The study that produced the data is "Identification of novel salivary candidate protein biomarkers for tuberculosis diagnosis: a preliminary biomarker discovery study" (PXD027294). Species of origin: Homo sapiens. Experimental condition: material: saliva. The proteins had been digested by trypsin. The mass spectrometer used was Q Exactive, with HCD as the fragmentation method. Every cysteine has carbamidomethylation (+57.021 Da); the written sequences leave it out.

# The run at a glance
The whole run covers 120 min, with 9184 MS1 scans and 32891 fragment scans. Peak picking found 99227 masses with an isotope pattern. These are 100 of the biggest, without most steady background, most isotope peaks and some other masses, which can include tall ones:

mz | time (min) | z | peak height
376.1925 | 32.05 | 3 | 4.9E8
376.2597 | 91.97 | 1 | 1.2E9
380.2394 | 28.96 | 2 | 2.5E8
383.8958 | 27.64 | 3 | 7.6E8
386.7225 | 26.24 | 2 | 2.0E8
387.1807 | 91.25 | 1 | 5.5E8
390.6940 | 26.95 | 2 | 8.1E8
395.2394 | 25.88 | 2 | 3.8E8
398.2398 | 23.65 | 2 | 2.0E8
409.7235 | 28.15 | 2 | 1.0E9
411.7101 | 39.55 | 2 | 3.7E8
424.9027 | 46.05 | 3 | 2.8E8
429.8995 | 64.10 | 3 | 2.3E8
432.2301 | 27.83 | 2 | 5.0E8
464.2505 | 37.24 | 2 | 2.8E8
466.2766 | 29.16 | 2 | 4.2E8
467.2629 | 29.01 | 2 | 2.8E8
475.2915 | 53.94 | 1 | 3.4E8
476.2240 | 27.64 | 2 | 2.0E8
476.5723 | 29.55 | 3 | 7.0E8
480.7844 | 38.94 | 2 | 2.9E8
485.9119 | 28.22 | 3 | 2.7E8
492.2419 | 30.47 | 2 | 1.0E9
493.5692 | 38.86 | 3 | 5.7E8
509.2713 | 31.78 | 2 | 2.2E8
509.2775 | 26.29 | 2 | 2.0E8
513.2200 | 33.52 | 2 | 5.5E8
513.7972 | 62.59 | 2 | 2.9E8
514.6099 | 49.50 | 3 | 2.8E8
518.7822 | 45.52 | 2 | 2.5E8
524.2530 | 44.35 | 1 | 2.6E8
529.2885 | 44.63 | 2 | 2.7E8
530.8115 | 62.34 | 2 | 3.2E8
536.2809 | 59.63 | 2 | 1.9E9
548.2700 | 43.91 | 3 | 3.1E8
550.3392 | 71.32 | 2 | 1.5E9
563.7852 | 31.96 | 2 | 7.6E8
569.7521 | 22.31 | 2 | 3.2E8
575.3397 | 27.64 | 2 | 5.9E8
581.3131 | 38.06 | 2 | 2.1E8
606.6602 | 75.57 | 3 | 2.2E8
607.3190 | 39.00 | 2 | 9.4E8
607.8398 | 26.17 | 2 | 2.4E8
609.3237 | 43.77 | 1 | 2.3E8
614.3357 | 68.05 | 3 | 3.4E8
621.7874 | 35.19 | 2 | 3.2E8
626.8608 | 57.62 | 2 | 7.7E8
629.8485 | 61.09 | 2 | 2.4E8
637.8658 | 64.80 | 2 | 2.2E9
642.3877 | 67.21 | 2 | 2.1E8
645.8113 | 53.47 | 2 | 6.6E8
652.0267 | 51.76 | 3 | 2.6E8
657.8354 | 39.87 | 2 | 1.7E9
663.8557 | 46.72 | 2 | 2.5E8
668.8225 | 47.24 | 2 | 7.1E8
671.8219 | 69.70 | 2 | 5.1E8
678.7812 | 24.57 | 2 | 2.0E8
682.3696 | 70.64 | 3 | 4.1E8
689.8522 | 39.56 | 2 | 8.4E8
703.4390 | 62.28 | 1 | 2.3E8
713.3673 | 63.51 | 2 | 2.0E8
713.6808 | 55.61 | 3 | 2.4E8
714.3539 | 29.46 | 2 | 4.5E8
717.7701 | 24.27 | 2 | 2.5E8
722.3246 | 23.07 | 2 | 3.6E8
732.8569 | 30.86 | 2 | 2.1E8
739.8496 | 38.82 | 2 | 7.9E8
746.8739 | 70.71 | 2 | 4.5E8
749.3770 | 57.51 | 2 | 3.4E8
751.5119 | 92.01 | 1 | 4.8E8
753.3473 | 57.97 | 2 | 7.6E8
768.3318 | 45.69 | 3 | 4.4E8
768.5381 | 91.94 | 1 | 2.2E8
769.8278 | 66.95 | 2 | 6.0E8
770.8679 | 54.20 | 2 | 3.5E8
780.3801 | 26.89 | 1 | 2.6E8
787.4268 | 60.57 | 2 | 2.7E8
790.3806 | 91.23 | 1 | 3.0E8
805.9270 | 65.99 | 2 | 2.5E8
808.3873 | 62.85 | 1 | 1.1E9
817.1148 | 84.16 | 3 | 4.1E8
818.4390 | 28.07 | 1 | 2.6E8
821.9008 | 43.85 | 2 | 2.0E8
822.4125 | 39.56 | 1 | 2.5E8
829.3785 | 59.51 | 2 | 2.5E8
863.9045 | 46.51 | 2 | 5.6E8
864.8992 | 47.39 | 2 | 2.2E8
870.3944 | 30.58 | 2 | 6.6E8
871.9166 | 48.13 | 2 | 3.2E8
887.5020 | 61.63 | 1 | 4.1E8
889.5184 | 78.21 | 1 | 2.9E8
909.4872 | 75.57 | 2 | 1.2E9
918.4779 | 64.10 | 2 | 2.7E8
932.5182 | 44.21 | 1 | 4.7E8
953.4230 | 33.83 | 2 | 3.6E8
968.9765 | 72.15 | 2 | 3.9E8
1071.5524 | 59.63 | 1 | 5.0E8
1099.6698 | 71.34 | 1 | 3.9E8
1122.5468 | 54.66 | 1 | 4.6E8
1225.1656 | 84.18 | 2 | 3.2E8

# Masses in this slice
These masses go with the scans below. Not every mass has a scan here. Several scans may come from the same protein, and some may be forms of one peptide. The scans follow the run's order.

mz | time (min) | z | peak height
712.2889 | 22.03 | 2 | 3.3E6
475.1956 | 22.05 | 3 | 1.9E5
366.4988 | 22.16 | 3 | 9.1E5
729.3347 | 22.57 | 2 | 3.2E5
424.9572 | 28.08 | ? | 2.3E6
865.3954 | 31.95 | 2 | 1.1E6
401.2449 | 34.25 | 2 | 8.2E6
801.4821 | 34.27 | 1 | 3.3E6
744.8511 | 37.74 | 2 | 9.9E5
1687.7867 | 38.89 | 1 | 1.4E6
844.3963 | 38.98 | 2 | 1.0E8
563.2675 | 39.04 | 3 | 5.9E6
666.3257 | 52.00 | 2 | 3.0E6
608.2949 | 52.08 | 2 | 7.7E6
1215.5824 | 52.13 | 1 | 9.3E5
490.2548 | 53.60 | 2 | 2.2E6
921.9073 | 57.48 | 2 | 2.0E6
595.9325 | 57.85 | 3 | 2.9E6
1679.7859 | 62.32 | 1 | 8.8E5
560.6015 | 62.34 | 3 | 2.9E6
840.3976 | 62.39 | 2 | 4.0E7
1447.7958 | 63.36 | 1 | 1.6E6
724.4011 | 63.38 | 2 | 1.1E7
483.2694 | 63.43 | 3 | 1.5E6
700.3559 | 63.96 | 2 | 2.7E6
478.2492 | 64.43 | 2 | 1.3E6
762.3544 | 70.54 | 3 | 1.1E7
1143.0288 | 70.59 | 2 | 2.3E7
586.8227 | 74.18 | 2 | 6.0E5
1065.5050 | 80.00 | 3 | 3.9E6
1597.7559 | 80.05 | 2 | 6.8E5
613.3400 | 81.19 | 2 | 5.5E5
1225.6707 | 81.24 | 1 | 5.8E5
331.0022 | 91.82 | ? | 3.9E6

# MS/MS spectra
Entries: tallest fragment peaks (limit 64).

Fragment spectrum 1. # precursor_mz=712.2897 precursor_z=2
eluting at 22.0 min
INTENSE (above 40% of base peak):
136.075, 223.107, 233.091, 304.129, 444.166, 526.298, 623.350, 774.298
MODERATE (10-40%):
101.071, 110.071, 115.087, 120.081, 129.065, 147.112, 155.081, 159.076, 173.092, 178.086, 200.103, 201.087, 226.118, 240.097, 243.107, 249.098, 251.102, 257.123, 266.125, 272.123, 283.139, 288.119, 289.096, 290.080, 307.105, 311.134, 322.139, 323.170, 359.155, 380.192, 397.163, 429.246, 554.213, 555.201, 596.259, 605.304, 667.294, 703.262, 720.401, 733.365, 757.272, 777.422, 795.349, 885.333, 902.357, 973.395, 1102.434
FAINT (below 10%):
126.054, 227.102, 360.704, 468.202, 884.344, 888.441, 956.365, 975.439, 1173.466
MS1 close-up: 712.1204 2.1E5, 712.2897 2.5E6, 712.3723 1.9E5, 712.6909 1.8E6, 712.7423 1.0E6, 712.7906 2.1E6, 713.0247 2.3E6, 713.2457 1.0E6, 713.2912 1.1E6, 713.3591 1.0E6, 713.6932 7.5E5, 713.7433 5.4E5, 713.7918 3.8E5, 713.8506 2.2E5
Match: YSAEAQAMQHQC
Match probability: 99%
Protein: Mucin-5B (MUC5B, Q9HC84)
Peak annotations: 136.075 [imm Y], 233.091 [b2-H2O], 444.166 [y3], 304.129 [b3-H2O], 223.107 [a2], 774.298 [y6], 973.395 [y8], 201.087 [int AE], 885.333 [y7-NH3], 251.102 [b2], 266.125 [int QH], 703.262 [y5], 159.076 [int SA], 101.071 [imm Q], 110.071 [imm H], 288.119 [int SAE], 289.096 [y2-H2O], 290.080 [y2-NH3], 555.201 [y4-NH3], 173.092 [int AE-CO], 307.105 [y2], 200.103 [int AQ], 397.163 [int MQH], 554.213 [y4-H2O], 902.357 [y7], 1102.434 [y9], 272.123 [int AEA], 359.155 [int SAEA], 322.139 [b3], 757.272 [y6-NH3], 468.202 [int AMQH], 956.365 [y8-NH3], 1173.466 [y10]

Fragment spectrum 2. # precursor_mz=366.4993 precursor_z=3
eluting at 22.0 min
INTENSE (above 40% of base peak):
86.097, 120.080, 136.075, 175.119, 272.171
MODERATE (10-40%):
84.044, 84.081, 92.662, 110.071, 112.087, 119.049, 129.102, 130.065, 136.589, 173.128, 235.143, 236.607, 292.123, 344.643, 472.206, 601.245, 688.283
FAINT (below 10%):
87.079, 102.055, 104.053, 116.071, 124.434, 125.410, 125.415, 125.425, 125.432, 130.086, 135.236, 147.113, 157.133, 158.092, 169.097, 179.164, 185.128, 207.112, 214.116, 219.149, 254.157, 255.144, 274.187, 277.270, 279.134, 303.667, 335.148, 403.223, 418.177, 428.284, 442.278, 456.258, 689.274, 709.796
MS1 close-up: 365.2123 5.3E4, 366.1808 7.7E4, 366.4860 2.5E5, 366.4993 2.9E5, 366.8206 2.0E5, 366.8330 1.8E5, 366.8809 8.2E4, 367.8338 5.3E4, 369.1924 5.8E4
Match: YVFSEHCR
Match probability: 99%
Protein: Mucin-5B (MUC5B, Q9HC84)
Peak annotations: 136.075 [imm Y], 120.080 [imm F], 175.119 [y1], 688.283 [y5], 235.143 [a2], 110.071 [imm H], 472.206 [y3], 236.607 [y3++], 601.245 [y4], 344.643 [y5++], 84.044 [imm E-H2O], 292.123 [y4-H2O++], 112.087 [imm R-NH3], 335.148 [y2], 158.092 [y1-NH3], 418.177 [y6++], 102.055 [imm E]

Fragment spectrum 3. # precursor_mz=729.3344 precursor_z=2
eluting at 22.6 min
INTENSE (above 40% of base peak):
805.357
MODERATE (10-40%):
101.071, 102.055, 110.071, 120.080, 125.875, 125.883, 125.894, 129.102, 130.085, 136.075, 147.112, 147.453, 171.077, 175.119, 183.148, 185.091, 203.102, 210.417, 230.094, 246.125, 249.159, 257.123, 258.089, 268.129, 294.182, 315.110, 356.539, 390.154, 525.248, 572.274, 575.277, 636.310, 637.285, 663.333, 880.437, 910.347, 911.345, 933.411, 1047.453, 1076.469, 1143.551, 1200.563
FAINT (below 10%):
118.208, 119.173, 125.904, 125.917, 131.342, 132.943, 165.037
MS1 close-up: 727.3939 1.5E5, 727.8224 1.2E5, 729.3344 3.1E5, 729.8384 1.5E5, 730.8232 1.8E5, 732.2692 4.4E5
Match: PCGPIQPATCNSR
Match probability: 99%
Protein: Mucin-5B (MUC5B, Q9HC84)
Peak annotations: 805.357 [y7], 258.089 [b2], 1200.563 [y11], 315.110 [b3], 933.411 [y8], 230.094 [a2], 175.119 [y1], 1143.551 [y10], 637.285 [y5], 101.071 [imm Q], 572.274 [y10++], 525.248 [b5]

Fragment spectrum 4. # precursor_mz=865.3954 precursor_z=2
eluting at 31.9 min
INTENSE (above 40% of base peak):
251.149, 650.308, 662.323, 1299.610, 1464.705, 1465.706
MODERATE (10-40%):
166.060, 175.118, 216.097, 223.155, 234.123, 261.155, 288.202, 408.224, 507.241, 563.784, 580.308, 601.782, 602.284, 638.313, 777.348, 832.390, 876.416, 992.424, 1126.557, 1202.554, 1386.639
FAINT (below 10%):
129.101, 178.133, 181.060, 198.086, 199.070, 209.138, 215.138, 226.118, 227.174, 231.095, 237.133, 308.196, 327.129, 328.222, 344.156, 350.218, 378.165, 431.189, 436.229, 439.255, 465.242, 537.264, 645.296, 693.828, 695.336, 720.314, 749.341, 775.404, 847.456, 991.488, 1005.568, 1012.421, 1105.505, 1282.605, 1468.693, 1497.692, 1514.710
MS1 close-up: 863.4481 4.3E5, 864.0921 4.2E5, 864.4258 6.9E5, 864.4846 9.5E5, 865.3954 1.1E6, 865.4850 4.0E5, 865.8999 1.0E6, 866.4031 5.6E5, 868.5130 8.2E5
Match: SQQSPPLCHDYELR
Match probability: 90%
Protein: Mucin-5B (MUC5B, Q9HC84)
Peak annotations: 650.308 [y10++], 1299.610 [y10], 1202.554 [y9], 216.097 [b2], 1386.639 [y11], 580.308 [y4], 992.424 [y7], 288.202 [y2], 832.390 [y6], 602.284 [y9++ iso1], 175.118 [y1], 601.782 [y9++], 199.070 [b2-NH3], 344.156 [b3], 695.336 [y5], 1105.505 [y8], 1514.710 [y12], 720.314 [int PPLCHD], 749.341 [y12-NH3++], 431.189 [b4], 327.129 [b3-NH3], 198.086 [b2-H2O], 308.196 [int PPL], 693.828 [y11++]

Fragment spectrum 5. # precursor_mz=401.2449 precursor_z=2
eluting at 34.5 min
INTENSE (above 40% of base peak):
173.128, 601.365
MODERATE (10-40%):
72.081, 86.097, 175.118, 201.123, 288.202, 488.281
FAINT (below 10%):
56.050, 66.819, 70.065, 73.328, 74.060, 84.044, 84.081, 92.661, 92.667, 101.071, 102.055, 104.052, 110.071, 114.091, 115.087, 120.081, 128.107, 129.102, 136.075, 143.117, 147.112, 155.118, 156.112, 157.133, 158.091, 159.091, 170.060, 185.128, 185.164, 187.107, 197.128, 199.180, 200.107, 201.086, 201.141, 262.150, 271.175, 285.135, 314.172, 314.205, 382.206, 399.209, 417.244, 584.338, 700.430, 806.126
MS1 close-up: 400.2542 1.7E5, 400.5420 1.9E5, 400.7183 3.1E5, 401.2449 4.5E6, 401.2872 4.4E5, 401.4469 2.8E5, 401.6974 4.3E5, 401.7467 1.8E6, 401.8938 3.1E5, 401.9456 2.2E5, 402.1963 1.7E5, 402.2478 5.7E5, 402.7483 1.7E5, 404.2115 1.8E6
Match: TVLAELR
Match probability: 99%
Protein: Mucin-5B (MUC5B, Q9HC84) (or a close relative)
Peak annotations: 173.128 [a2], 601.365 [y5], 86.097 [imm L/I], 201.123 [b2], 288.202 [y2], 488.281 [y4], 175.118 [y1], 72.081 [imm V], 74.060 [a1], 185.128 [int LA], 271.175 [y2-NH3], 417.244 [y3], 157.133 [int LA-CO], 314.172 [int LAE], 158.091 [y1-NH3], 84.044 [imm E-H2O], 584.338 [y5-NH3], 700.430 [y6], 102.055 [imm E], 201.086 [int AE], 314.205 [b3]

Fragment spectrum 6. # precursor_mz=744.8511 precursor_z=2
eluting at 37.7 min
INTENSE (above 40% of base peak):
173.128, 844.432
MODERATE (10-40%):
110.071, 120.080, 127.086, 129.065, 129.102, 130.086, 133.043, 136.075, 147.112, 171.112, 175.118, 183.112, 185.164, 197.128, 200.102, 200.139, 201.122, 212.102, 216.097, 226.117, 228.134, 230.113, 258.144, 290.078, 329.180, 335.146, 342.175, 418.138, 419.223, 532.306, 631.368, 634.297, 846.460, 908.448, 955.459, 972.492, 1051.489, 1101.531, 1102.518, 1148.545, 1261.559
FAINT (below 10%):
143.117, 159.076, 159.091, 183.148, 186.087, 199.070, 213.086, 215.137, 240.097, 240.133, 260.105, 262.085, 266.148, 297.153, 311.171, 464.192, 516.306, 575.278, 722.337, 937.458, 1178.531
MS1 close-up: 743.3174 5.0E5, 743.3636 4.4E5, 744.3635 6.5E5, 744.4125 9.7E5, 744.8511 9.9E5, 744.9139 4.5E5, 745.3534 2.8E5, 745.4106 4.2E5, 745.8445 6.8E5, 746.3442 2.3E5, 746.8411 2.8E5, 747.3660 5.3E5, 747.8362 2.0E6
Match: GAVCEQPLGLECR
Match probability: 99%
Protein: Mucin-5B (MUC5B, Q9HC84)
Peak annotations: 844.432 [y7], 175.118 [y1], 1261.559 [y10], 1101.531 [y9], 228.134 [b3], 634.297 [y5], 335.146 [y2], 972.492 [y8], 133.043 [imm C(cam)], 418.138 [int CEQ], 955.459 [y8-NH3], 129.065 [b2], 200.139 [a3], 464.192 [y3]

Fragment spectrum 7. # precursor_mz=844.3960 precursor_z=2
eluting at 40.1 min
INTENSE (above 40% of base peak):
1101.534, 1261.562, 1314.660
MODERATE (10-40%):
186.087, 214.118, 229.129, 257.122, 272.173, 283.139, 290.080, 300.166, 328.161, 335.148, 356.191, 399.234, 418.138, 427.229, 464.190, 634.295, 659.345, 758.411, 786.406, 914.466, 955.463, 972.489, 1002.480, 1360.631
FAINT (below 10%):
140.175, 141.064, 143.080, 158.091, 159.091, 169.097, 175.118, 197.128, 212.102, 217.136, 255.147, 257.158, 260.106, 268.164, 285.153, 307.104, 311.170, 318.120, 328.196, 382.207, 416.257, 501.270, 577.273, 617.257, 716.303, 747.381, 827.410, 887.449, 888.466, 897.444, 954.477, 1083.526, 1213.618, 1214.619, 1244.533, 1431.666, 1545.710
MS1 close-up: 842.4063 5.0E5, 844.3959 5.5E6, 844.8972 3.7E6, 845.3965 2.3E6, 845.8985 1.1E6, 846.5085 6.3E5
Against scan 6, this peptide measures about 199.09 Da heavier. The peaks in common include scan 6's y1, y2, y3, y5, y8, y9 and y10. Moved by the same mass: scan 6's b2 to 328.161 (b5 here), b3 to 427.229 (b6 here).
Match: AAGGAVCEQPLGLECR
Match probability: 99%
Protein: Mucin-5B (MUC5B, Q9HC84)
Peak annotations: 1261.562 [y10], 1101.534 [y9], 972.489 [y8], 1360.631 [y11], 328.161 [b5], 634.295 [y5], 257.122 [b4], 335.148 [y2], 300.166 [a5], 186.087 [int AGG], 955.463 [y8-NH3], 464.190 [y3], 418.138 [int CEQ], 427.229 [b6], 290.080 [int CE], 229.129 [a4], 399.234 [a6], 1244.533 [y10-NH3], 747.381 [y6], 175.118 [y1], 827.410 [y7-NH3], 577.273 [y4], 260.106 [int VC], 1545.710 [y14], 954.477 [y8-H2O], 1083.526 [y9-H2O], 285.153 [int GGAV], 1431.666 [y12], 268.164 [int PLG], 143.080 [b2], 716.303 [b8], 318.120 [y2-NH3], 158.091 [y1-NH3]

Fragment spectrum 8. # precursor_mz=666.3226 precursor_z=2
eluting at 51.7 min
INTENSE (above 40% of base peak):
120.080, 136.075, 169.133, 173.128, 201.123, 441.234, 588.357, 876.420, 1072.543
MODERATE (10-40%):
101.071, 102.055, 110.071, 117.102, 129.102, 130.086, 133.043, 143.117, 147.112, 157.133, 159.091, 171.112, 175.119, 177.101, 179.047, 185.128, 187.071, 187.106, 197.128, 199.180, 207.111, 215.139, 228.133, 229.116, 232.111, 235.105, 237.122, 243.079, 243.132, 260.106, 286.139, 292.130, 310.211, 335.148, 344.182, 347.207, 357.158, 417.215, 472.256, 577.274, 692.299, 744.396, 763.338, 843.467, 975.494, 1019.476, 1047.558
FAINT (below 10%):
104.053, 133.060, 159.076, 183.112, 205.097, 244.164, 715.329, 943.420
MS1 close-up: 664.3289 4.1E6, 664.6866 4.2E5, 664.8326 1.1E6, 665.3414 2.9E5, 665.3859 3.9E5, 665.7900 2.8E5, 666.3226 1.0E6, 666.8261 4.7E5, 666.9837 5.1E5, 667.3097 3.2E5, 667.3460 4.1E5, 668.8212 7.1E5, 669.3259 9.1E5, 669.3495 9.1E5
Match: VCPVLADIECR
Match probability: 99%
Protein: Mucin-5B (MUC5B, Q9HC84)
Peak annotations: 1072.543 [y9], 876.420 [y7], 763.338 [y6], 175.119 [y1], 260.106 [b2], 577.274 [y4], 232.111 [a2], 335.148 [y2], 692.299 [y5], 102.055 [imm E], 975.494 [y8], 133.043 [imm C(cam)], 357.158 [b3], 310.211 [int PVL]

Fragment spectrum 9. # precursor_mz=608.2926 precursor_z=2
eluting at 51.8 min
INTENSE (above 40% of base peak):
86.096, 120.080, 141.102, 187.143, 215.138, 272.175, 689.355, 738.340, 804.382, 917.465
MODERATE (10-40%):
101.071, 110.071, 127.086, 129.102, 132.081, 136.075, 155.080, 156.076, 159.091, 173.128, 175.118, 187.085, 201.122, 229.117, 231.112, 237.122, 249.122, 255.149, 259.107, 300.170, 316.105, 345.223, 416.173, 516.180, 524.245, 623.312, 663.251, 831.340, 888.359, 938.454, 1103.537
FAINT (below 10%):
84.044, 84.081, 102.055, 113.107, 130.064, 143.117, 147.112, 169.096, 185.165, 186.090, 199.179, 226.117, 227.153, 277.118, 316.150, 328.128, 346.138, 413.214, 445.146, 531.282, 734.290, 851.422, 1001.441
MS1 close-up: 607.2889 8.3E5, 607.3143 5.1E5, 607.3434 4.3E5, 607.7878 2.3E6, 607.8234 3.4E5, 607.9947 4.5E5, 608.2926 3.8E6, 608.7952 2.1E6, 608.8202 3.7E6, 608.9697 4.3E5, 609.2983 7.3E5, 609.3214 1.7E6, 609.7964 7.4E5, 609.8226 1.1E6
Match: TLLGPAFAECH
Match probability: 99%
Protein: Mucin-5B (MUC5B, Q9HC84)
Peak annotations: 187.143 [a2], 86.096 [imm L/I], 215.138 [b2], 120.080 [imm F], 156.076 [y1], 316.105 [y2], 110.071 [imm H], 663.251 [y5], 516.180 [y4], 888.359 [y8], 416.173 [y7++], 831.340 [y7], 84.044 [imm E-H2O], 226.117 [int GPA], 734.290 [y6], 445.146 [y3], 1001.441 [y9], 102.055 [imm E]

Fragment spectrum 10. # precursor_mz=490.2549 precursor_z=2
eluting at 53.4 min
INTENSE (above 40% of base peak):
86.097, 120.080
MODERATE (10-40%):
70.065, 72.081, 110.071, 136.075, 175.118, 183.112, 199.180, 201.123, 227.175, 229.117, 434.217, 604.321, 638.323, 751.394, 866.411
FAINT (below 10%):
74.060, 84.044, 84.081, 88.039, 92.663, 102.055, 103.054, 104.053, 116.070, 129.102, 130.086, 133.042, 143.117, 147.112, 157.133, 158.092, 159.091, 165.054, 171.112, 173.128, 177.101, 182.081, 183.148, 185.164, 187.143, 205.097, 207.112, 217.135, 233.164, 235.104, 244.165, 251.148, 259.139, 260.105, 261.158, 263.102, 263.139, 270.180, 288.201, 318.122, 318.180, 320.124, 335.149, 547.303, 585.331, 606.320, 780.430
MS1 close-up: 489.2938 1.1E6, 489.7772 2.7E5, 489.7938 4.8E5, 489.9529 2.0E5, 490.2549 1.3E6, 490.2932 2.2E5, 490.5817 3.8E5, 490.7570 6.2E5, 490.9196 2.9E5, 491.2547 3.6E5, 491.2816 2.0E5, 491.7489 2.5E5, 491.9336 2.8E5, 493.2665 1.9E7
Match: LDFGLVCR
Match probability: 99%
Protein: Mucin-5B (MUC5B, Q9HC84)
Peak annotations: 86.097 [imm L/I], 120.080 [imm F], 751.394 [y6], 604.321 [y5], 175.118 [y1], 201.123 [a2], 72.081 [imm V], 866.411 [y7], 434.217 [y3], 229.117 [b2], 143.117 [int GL-CO], 547.303 [y4], 318.122 [y2-NH3], 171.112 [int GL], 335.149 [y2], 320.124 [int DFG], 318.180 [int FGL], 205.097 [int FG], 158.092 [y1-NH3], 133.042 [imm C(cam)], 88.039 [imm D], 263.102 [int DF], 177.101 [int FG-CO], 270.180 [int GLV], 260.105 [int VC]

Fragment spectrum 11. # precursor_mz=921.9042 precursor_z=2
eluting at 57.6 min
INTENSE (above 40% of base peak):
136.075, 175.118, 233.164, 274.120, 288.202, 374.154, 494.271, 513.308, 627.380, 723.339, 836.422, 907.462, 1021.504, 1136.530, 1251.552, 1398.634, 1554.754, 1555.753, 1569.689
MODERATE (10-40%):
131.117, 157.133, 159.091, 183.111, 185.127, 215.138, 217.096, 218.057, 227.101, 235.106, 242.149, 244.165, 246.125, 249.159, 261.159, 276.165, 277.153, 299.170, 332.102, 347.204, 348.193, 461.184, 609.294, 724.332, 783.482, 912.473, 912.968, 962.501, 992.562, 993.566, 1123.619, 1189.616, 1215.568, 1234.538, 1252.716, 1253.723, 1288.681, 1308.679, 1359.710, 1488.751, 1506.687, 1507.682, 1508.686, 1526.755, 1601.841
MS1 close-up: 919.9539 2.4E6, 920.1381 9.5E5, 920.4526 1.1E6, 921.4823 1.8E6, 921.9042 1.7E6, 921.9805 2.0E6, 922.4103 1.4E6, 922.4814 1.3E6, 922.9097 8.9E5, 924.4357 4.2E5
Match: LCGNFDDNAINDFATR
Match probability: 99%
Protein: Mucin-5B (MUC5B, Q9HC84)
Peak annotations: 723.339 [y6], 1251.552 [y11], 175.118 [y1], 494.271 [y4], 1136.530 [y10], 836.422 [y7], 1569.689 [y14], 1021.504 [y9], 907.462 [y8], 274.120 [b2], 1398.634 [y12], 332.102 [int CGN], 347.204 [y3], 609.294 [y5], 246.125 [a2], 299.170 [int NAI], 276.165 [y2]

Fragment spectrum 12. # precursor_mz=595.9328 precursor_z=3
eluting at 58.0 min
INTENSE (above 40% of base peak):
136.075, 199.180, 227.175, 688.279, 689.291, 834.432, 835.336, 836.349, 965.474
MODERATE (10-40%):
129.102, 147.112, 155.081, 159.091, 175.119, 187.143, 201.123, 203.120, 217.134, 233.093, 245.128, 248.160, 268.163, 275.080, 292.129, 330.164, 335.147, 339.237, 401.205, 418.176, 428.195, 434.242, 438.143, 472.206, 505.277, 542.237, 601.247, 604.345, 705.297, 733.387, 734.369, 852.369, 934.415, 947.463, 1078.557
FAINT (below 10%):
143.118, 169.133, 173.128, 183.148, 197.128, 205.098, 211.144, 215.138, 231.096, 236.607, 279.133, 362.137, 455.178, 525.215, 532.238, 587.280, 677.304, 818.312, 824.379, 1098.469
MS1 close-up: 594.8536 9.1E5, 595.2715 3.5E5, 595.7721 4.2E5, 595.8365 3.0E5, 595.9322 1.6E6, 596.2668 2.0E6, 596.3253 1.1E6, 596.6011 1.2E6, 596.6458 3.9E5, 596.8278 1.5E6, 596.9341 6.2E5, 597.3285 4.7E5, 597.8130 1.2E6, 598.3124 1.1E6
Against scan 2, the neutral mass is about 688.30 Da heavier. Shared peaks include that scan's y1, y2, y3, y3++, y4, y5 and y6++.
Match: FPGLCNYVFSEHCR
Match probability: 99%
Protein: Mucin-5B (MUC5B, Q9HC84)
Peak annotations: 835.336 [y6], 688.279 [y5], 136.075 [imm Y], 472.206 [y3], 934.415 [y7], 601.247 [y4], 175.119 [y1], 542.237 [int PGLCN], 217.134 [a2], 705.297 [int PGLCNY], 335.147 [y2], 438.143 [int CNY], 418.176 [y6++], 245.128 [b2], 852.369 [b7], 428.195 [int PGLC], 268.163 [int PGL], 818.312 [y6-NH3], 236.607 [y3++], 455.178 [y3-NH3]

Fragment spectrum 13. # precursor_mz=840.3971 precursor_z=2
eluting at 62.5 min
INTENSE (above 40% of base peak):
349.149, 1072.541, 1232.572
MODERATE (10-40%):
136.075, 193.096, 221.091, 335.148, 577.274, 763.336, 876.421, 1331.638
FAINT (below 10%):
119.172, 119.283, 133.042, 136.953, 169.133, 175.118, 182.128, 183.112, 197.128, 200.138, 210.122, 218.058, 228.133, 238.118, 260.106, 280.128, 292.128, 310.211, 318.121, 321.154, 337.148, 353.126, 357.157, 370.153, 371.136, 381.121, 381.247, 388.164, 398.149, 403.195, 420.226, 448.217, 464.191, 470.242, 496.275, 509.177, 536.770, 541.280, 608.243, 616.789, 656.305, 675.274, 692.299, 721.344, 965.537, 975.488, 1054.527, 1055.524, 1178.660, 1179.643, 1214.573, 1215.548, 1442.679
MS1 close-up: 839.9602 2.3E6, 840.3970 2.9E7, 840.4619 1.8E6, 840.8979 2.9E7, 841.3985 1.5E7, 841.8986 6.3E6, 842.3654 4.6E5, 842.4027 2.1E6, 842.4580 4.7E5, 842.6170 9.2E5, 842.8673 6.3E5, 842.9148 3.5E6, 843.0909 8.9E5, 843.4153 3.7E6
Compared with scan 8, this peptide measures about 348.15 Da heavier. Recurring here: that scan's y1, y2, y4, y5, y6, y7, y8 and y9. Shifted by that mass: that scan's b2 to 608.243 (b5 here).
Match: GYQVCPVLADIECR
Match probability: 99%
Protein: Mucin-5B (MUC5B, Q9HC84)
Peak annotations: 1072.541 [y9], 1232.572 [y10], 349.149 [b3], 577.274 [y4], 193.096 [a2], 1331.638 [y11], 876.421 [y7], 221.091 [b2], 763.336 [y6], 335.148 [y2], 136.075 [imm Y], 448.217 [b4], 692.299 [y5], 357.157 [int VCP], 975.488 [y8], 200.138 [int QV-CO], 292.128 [int YQ], 1215.548 [y10-NH3], 169.133 [int PV-CO], 175.118 [y1], 228.133 [int QV], 464.191 [y3], 496.275 [int PVLAD], 197.128 [int PV], 1055.524 [y9-NH3], 318.121 [y2-NH3], 133.042 [imm C(cam)], 310.211 [int PVL], 536.770 [y9++], 321.154 [a3], 470.242 [int CPVL], 608.243 [b5], 260.106 [int VC], 388.164 [int QVC], 1442.679 [y12-NH3], 721.344 [y12-H2O++], 616.789 [y10++], 675.274 [y5-NH3], 1054.527 [y9-H2O], 381.247 [int PVLA]

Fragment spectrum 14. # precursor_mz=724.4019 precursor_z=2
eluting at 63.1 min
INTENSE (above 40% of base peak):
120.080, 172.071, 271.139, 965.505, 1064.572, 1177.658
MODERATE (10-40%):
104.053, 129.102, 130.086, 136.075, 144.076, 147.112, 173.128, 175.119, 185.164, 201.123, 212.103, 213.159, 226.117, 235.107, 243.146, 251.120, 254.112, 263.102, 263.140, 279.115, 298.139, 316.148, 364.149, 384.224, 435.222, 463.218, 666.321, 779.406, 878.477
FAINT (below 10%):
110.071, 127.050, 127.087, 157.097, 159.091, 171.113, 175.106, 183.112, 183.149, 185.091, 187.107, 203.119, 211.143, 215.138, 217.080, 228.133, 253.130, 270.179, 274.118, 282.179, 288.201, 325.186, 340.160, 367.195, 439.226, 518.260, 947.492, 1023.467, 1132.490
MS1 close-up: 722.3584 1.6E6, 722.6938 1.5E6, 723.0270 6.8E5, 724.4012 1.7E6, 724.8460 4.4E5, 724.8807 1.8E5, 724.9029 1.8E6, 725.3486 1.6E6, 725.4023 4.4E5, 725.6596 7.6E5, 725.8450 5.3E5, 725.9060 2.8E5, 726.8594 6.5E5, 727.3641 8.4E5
Match: NGVLVSVLGTTTMR
Match probability: 99%
Protein: Mucin-5B (MUC5B, Q9HC84)
Peak annotations: 271.139 [b3], 965.505 [y9], 172.071 [b2], 1177.658 [y11], 1064.572 [y10], 666.321 [y6], 779.406 [y7], 175.119 [y1], 384.224 [b4], 185.164 [int VL-CO], 243.146 [a3], 878.477 [y8], 129.102 [int GV-CO], 254.112 [b3-NH3], 104.053 [imm M], 144.076 [a2], 213.159 [int VL], 171.113 [int LG], 187.107 [int VS], 157.097 [int GV], 253.130 [b3-H2O], 367.195 [b4-NH3], 947.492 [y9-H2O], 270.179 [int GVL]

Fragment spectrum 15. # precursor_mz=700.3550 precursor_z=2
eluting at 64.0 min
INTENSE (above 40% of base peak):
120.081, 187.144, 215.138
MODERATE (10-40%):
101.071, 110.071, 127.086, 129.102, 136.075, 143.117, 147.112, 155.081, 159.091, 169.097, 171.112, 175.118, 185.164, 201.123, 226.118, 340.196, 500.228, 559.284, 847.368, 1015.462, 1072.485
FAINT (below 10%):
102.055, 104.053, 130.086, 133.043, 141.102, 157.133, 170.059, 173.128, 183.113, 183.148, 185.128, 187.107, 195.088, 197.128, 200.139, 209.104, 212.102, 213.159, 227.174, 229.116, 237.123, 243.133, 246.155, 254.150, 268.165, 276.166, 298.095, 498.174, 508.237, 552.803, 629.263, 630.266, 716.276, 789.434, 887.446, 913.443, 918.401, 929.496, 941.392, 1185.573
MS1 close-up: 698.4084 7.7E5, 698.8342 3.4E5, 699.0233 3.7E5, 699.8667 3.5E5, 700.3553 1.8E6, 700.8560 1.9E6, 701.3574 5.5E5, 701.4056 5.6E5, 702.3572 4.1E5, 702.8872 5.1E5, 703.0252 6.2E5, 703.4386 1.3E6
Relative to scan 9, this peptide measures about 184.12 Da heavier. Shared peaks include that scan's b2. Shifted by that mass: scan 9's y1 to 340.196 (y3 here), y2 to 500.228 (y4 here), y3 to 629.263 (y5 here), y5 to 847.368 (y7 here), y6 to 918.401 (y8 here).
Match: TLLGPAFAECHAL
Match probability: 99%
Protein: Mucin-5B (MUC5B, Q9HC84)
Peak annotations: 187.144 [a2], 120.081 [imm F], 215.138 [b2], 110.071 [imm H], 169.097 [int PA], 1072.485 [y10], 847.368 [y7], 1015.462 [y9], 340.196 [y3], 171.112 [int LG], 500.228 [y4], 143.117 [int LG-CO], 155.081 [int GP], 226.118 [int GPA], 127.086 [int GP-CO], 141.102 [int PA-CO], 197.128 [b2-H2O], 298.095 [int CH], 185.128 [y2-H2O], 508.237 [y9++], 209.104 [int HA], 133.043 [imm C(cam)], 1185.573 [y11], 918.401 [y8], 629.263 [y5], 227.174 [int LL], 102.055 [imm E], 498.174 [int AECH], 268.165 [int LGP]

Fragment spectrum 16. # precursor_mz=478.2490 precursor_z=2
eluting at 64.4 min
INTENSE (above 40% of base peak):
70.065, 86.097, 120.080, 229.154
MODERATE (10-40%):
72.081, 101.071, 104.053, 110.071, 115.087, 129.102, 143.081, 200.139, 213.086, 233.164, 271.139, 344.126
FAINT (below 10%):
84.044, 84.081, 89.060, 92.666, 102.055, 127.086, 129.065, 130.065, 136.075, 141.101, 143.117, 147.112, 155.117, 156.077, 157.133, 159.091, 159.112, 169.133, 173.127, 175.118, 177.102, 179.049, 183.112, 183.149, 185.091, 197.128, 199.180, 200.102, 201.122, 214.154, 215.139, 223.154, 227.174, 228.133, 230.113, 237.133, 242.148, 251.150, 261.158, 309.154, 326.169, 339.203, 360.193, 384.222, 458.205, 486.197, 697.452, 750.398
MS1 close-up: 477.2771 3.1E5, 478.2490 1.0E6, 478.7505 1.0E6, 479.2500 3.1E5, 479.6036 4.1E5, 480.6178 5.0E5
Match: AAQLPDMPL
Match probability: 95%
Protein: Mucin-5B (MUC5B, Q9HC84)
Peak annotations: 229.154 [y2], 70.065 [imm P], 86.097 [imm L/I], 271.139 [b3], 213.086 [int PD], 101.071 [imm Q], 143.081 [b2], 104.053 [imm M], 344.126 [int PDM], 115.087 [a2], 84.044 [imm Q-NH3], 326.169 [int LPD], 384.222 [b4], 339.203 [int QLP], 214.154 [int QL-CO], 360.193 [y3], 200.102 [int AQ], 242.148 [int QL], 185.091 [int PD-CO]

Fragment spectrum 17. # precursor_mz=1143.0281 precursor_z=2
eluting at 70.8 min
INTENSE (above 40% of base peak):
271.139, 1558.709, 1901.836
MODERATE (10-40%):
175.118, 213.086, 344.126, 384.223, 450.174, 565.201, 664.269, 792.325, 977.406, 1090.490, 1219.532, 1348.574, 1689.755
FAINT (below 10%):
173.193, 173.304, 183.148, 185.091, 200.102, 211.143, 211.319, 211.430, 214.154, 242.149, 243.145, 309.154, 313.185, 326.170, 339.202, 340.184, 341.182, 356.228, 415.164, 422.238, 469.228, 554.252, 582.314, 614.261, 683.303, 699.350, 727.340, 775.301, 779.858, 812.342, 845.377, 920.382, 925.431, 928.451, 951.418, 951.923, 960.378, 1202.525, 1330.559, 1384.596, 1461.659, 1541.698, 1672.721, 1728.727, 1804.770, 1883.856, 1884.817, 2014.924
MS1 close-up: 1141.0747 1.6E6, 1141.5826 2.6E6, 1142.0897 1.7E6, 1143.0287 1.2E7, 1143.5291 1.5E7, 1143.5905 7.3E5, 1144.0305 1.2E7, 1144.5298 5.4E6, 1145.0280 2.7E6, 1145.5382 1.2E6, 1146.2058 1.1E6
Compared with scan 16, this peptide measures about 1329.56 Da heavier. The peaks in common include scan 16's b3 and b4. Shifted by that mass: scan 16's y2 to 1558.709 (y13 here), y3 to 1689.755 (y14 here).
Match: AAQLPDMPLEELGQQVDCDR
Match probability: 99%
Protein: Mucin-5B (MUC5B, Q9HC84)
Peak annotations: 1901.836 [y16], 1558.709 [y13], 271.139 [b3], 977.406 [y8], 450.174 [y3], 1689.755 [y14], 1090.490 [y9], 213.086 [int PD], 1219.532 [y10], 1348.574 [y11], 565.201 [y4], 384.223 [b4], 792.325 [y6], 344.126 [int PDM], 664.269 [y5], 175.118 [y1], 1461.659 [y12], 469.228 [int PLEE], 951.923 [y16++ iso1], 1884.817 [y16-NH3], 1804.770 [y15], 340.184 [int PLE], 779.858 [y13++], 200.102 [int AQ], 727.340 [b7], 920.382 [y7], 243.145 [a3], 951.418 [y16++], 356.228 [a4], 326.170 [int LPD], 183.148 [int LP-CO], 582.314 [int PLEEL], 699.350 [a7], 683.303 [int PDMPLE], 2014.924 [y17], 214.154 [int QL-CO], 211.143 [int LP], 242.149 [int QL], 960.378 [y8-NH3], 339.202 [int QLP], 775.301 [y6-NH3], 845.377 [y14++], 1330.559 [y11-H2O], 313.185 [int AQL], 1672.721 [y14-NH3], 185.091 [int PD-CO]

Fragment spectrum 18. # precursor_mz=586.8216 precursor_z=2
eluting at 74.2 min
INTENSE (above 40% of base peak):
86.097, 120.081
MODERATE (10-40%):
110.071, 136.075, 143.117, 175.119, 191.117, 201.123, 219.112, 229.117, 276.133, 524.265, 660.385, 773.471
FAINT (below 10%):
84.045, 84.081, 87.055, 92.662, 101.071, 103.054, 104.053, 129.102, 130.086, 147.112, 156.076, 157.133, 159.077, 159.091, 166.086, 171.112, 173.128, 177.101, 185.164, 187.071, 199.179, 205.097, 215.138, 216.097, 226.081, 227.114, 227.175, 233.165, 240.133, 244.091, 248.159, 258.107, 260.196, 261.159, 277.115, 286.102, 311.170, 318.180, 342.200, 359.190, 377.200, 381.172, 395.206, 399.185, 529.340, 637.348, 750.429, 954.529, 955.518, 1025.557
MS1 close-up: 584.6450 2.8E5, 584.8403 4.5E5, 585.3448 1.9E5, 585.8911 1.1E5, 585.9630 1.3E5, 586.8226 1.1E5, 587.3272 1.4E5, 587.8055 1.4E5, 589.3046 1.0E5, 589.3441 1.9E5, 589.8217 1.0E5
Match: FAGFLLFETK
Match probability: 99%
Protein: Complement C1q tumor necrosis factor-related protein 3 (C1QTNF3, Q9BXJ4)
Peak annotations: 120.081 [imm F], 86.097 [imm L/I], 191.117 [a2], 219.112 [b2], 524.265 [y4], 276.133 [b3], 248.159 [y2], 954.529 [y8], 129.102 [y1-H2O], 199.179 [int LL-CO], 233.165 [int FL-CO], 637.348 [y5], 147.112 [y1], 318.180 [int GFL], 84.081 [imm K-NH3], 84.045 [imm E-H2O], 750.429 [y6], 261.159 [int FL], 177.101 [int GF-CO], 377.200 [y3], 227.175 [int LL], 277.115 [int FE], 205.097 [int GF], 130.086 [y1-NH3], 1025.557 [y9], 359.190 [y3-H2O]

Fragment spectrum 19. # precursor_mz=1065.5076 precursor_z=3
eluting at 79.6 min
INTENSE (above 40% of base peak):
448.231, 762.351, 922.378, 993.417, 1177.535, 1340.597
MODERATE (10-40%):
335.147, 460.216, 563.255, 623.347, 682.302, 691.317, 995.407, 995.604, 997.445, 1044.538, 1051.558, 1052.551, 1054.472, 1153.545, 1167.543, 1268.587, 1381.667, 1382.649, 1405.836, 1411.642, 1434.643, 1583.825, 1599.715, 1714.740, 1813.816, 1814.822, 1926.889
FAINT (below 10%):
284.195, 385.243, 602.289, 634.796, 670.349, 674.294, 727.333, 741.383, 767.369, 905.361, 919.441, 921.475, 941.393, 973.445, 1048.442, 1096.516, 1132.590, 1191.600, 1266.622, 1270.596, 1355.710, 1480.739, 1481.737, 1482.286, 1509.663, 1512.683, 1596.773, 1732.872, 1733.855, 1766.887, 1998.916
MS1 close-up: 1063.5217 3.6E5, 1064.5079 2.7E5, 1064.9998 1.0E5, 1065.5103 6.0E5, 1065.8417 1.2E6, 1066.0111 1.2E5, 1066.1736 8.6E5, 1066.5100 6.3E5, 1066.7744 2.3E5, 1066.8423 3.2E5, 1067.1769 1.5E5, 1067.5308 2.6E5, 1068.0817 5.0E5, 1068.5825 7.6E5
Match: TLLGPAFAECHALVDSTAYLAACAQDLCR
Match probability: 99%
Protein: Mucin-5B (MUC5B, Q9HC84)
Peak annotations: 993.417 [y8], 922.378 [y7], 1177.535 [y10], 1340.597 [y11], 762.351 [y6], 448.231 [y3], 691.317 [y5], 1411.642 [y12], 563.255 [y4], 1714.740 [y15], 1599.715 [y14], 1814.822 [y16 iso1], 335.147 [y2], 1813.816 [y16], 1926.889 [y17], 385.243 [b4], 905.361 [y7-NH3], 1481.737 [b14 iso1], 284.195 [int LLG], 1512.683 [y13], 1480.739 [b14]

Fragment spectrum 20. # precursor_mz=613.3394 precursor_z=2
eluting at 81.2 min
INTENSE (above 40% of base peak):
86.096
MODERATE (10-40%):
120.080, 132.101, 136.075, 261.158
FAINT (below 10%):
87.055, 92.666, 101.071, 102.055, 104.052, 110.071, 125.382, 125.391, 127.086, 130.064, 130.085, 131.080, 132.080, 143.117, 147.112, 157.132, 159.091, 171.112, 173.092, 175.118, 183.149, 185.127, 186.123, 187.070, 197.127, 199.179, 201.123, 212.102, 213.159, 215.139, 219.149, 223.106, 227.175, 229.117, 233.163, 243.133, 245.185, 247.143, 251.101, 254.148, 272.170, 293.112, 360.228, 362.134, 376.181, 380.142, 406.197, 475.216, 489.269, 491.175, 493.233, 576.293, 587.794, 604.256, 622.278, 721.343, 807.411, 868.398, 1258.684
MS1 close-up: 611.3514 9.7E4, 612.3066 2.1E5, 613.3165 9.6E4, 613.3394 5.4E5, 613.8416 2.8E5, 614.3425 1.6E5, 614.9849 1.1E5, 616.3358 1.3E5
Match: LFVESYELIL
Match probability: 90%
Protein: Mucin-5B (MUC5B, Q9HC84)
Peak annotations: 86.096 [imm L/I], 120.080 [imm F], 136.075 [imm Y], 261.158 [b2], 132.101 [y1], 233.163 [a2], 229.117 [int VE], 102.055 [imm E], 201.123 [int VE-CO], 245.185 [y2], 293.112 [int YE], 380.142 [int ESY], 721.343 [b6-H2O], 223.106 [int SY-CO], 243.133 [int EL], 247.143 [int FV], 227.175 [y2-H2O], 489.269 [b4], 215.139 [int EL-CO], 868.398 [b7], 251.101 [int SY], 406.197 [int YEL], 362.134 [int ESY-H2O], 360.228 [b3], 576.293 [b5], 219.149 [int FV-CO]

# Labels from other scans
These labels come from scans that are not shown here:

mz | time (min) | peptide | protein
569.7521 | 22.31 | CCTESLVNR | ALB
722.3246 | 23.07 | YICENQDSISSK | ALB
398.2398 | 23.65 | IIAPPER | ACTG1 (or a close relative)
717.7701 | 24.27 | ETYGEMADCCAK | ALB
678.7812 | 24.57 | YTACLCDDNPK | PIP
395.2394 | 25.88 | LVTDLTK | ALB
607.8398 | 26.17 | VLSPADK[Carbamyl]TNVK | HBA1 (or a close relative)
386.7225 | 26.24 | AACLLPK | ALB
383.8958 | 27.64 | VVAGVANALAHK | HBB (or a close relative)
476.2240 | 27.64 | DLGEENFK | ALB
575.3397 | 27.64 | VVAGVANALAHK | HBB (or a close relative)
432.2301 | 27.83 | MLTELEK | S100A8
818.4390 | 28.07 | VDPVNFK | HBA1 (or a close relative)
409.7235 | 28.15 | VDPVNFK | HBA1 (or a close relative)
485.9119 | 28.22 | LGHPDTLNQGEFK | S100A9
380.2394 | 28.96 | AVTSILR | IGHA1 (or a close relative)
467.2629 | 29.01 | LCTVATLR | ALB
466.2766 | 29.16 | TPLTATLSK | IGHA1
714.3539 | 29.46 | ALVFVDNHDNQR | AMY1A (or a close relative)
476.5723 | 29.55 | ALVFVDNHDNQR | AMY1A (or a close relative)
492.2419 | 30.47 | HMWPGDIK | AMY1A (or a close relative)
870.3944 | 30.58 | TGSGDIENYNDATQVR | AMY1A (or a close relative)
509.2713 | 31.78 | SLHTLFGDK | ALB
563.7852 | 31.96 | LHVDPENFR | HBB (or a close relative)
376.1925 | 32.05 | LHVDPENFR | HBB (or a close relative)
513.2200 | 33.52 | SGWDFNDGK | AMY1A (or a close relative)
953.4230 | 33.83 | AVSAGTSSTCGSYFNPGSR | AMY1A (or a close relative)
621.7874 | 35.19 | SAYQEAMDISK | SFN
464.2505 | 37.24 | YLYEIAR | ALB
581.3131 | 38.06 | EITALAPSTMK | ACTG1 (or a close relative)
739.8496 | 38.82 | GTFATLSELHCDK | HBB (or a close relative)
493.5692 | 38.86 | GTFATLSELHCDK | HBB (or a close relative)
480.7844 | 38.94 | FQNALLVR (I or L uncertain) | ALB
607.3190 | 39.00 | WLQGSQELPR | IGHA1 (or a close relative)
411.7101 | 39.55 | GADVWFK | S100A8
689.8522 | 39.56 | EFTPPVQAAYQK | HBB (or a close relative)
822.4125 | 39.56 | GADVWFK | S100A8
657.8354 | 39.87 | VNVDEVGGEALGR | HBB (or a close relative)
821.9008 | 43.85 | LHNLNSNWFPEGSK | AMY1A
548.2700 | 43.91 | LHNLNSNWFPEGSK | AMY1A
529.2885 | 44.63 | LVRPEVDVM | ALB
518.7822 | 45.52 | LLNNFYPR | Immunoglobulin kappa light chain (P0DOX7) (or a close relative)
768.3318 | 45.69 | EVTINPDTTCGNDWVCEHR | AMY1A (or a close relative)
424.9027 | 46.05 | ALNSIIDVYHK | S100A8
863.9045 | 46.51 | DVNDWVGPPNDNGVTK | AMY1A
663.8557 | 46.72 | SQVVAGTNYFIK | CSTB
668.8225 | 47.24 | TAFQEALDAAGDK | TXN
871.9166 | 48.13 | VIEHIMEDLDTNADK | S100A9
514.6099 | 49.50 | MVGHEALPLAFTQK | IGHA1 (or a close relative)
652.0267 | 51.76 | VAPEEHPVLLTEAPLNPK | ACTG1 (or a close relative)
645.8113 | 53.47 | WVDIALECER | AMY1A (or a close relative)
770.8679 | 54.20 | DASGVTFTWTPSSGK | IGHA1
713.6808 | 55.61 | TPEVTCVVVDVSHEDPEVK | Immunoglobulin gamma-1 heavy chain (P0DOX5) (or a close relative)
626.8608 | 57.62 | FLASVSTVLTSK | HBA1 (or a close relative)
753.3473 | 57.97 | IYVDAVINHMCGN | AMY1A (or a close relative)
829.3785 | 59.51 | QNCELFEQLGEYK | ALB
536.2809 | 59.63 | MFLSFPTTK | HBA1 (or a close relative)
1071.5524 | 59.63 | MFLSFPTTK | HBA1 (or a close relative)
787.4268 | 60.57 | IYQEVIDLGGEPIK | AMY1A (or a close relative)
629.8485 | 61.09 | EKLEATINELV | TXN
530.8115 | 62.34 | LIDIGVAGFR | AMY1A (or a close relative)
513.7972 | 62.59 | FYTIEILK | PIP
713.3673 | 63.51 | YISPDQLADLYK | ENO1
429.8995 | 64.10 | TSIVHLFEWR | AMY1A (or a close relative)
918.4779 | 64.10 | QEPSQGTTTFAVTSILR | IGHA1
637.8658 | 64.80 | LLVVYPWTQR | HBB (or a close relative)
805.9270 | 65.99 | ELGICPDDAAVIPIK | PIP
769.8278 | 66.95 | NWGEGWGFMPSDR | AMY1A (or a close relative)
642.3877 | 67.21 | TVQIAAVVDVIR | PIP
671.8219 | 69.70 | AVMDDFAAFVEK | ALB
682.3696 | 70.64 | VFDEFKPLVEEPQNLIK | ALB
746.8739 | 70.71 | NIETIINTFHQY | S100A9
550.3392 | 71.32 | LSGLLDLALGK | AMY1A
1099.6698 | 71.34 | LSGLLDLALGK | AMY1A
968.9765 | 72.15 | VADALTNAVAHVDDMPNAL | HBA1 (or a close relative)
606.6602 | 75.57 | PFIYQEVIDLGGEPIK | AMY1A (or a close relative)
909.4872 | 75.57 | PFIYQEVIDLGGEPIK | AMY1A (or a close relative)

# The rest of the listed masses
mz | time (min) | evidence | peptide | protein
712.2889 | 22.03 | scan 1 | YSAEAQAMQHQC | MUC5B
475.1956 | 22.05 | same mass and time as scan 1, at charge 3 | YSAEAQAMQHQC | MUC5B
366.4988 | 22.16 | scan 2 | YVFSEHCR | MUC5B
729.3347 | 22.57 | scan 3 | PCGPIQPATCNSR | MUC5B
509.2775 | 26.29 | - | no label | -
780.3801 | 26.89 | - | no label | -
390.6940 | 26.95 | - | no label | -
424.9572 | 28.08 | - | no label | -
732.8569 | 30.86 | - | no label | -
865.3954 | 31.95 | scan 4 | SQQSPPLCHDYELR | MUC5B
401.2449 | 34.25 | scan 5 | TVLAELR | MUC5B (or a close relative)
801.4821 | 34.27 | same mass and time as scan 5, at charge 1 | TVLAELR | MUC5B (or a close relative)
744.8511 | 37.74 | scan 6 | GAVCEQPLGLECR | MUC5B
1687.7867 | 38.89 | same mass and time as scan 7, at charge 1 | AAGGAVCEQPLGLECR | MUC5B
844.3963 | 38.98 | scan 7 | AAGGAVCEQPLGLECR | MUC5B
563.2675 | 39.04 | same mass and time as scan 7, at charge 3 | AAGGAVCEQPLGLECR | MUC5B
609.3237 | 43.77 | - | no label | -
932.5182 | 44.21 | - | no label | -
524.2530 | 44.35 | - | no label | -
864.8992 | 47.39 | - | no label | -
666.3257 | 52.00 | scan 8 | VCPVLADIECR | MUC5B
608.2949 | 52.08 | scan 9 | TLLGPAFAECH | MUC5B
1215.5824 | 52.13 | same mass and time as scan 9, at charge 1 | TLLGPAFAECH | MUC5B
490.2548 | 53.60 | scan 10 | LDFGLVCR | MUC5B
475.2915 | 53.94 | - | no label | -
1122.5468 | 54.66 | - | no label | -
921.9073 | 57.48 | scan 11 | LCGNFDDNAINDFATR | MUC5B
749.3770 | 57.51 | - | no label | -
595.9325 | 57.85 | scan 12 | FPGLCNYVFSEHCR | MUC5B
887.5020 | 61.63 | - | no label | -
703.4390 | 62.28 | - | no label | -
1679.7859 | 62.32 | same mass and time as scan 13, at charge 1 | GYQVCPVLADIECR | MUC5B
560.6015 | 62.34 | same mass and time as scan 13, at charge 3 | GYQVCPVLADIECR | MUC5B
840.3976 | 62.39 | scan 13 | GYQVCPVLADIECR | MUC5B
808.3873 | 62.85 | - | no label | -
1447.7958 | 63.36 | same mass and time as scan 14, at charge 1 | NGVLVSVLGTTTMR | MUC5B
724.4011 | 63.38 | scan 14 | NGVLVSVLGTTTMR | MUC5B
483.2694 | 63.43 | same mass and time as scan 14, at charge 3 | NGVLVSVLGTTTMR | MUC5B
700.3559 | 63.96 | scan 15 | TLLGPAFAECHAL | MUC5B
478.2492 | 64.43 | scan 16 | AAQLPDMPL | MUC5B
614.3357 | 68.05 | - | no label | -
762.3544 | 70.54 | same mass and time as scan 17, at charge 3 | AAQLPDMPLEELGQQVDCDR | MUC5B
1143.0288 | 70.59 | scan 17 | AAQLPDMPLEELGQQVDCDR | MUC5B
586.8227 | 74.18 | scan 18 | FAGFLLFETK | C1QTNF3
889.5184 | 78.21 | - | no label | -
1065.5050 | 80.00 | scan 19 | TLLGPAFAECHALVDSTAYLAACAQDLCR | MUC5B
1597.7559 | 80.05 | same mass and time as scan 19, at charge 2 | TLLGPAFAECHALVDSTAYLAACAQDLCR | MUC5B
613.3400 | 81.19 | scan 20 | LFVESYELIL | MUC5B
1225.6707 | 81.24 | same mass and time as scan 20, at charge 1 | LFVESYELIL | MUC5B
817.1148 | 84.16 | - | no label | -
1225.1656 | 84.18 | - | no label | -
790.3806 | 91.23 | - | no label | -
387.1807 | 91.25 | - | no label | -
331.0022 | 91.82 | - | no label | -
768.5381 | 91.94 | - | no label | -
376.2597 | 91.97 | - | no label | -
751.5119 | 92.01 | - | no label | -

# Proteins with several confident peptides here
- Scans 1, 2, 3, 4, 5, 6, 7, 8, 9, 10, 11, 12, 13, 14, 15, 16, 17, 19 and 20: 19 peptides of Mucin-5B (MUC5B, Q9HC84). These scans cover residues 95-108, 265-293, 461-467, 957-966, 1025-1040, 1368-1401, 1410-1423, 2346-2361, 2381-2388, 5174-5187, 5367-5379 and 5691-5702 of its 5762 residues. 1 of the peptides could also come from a close relative.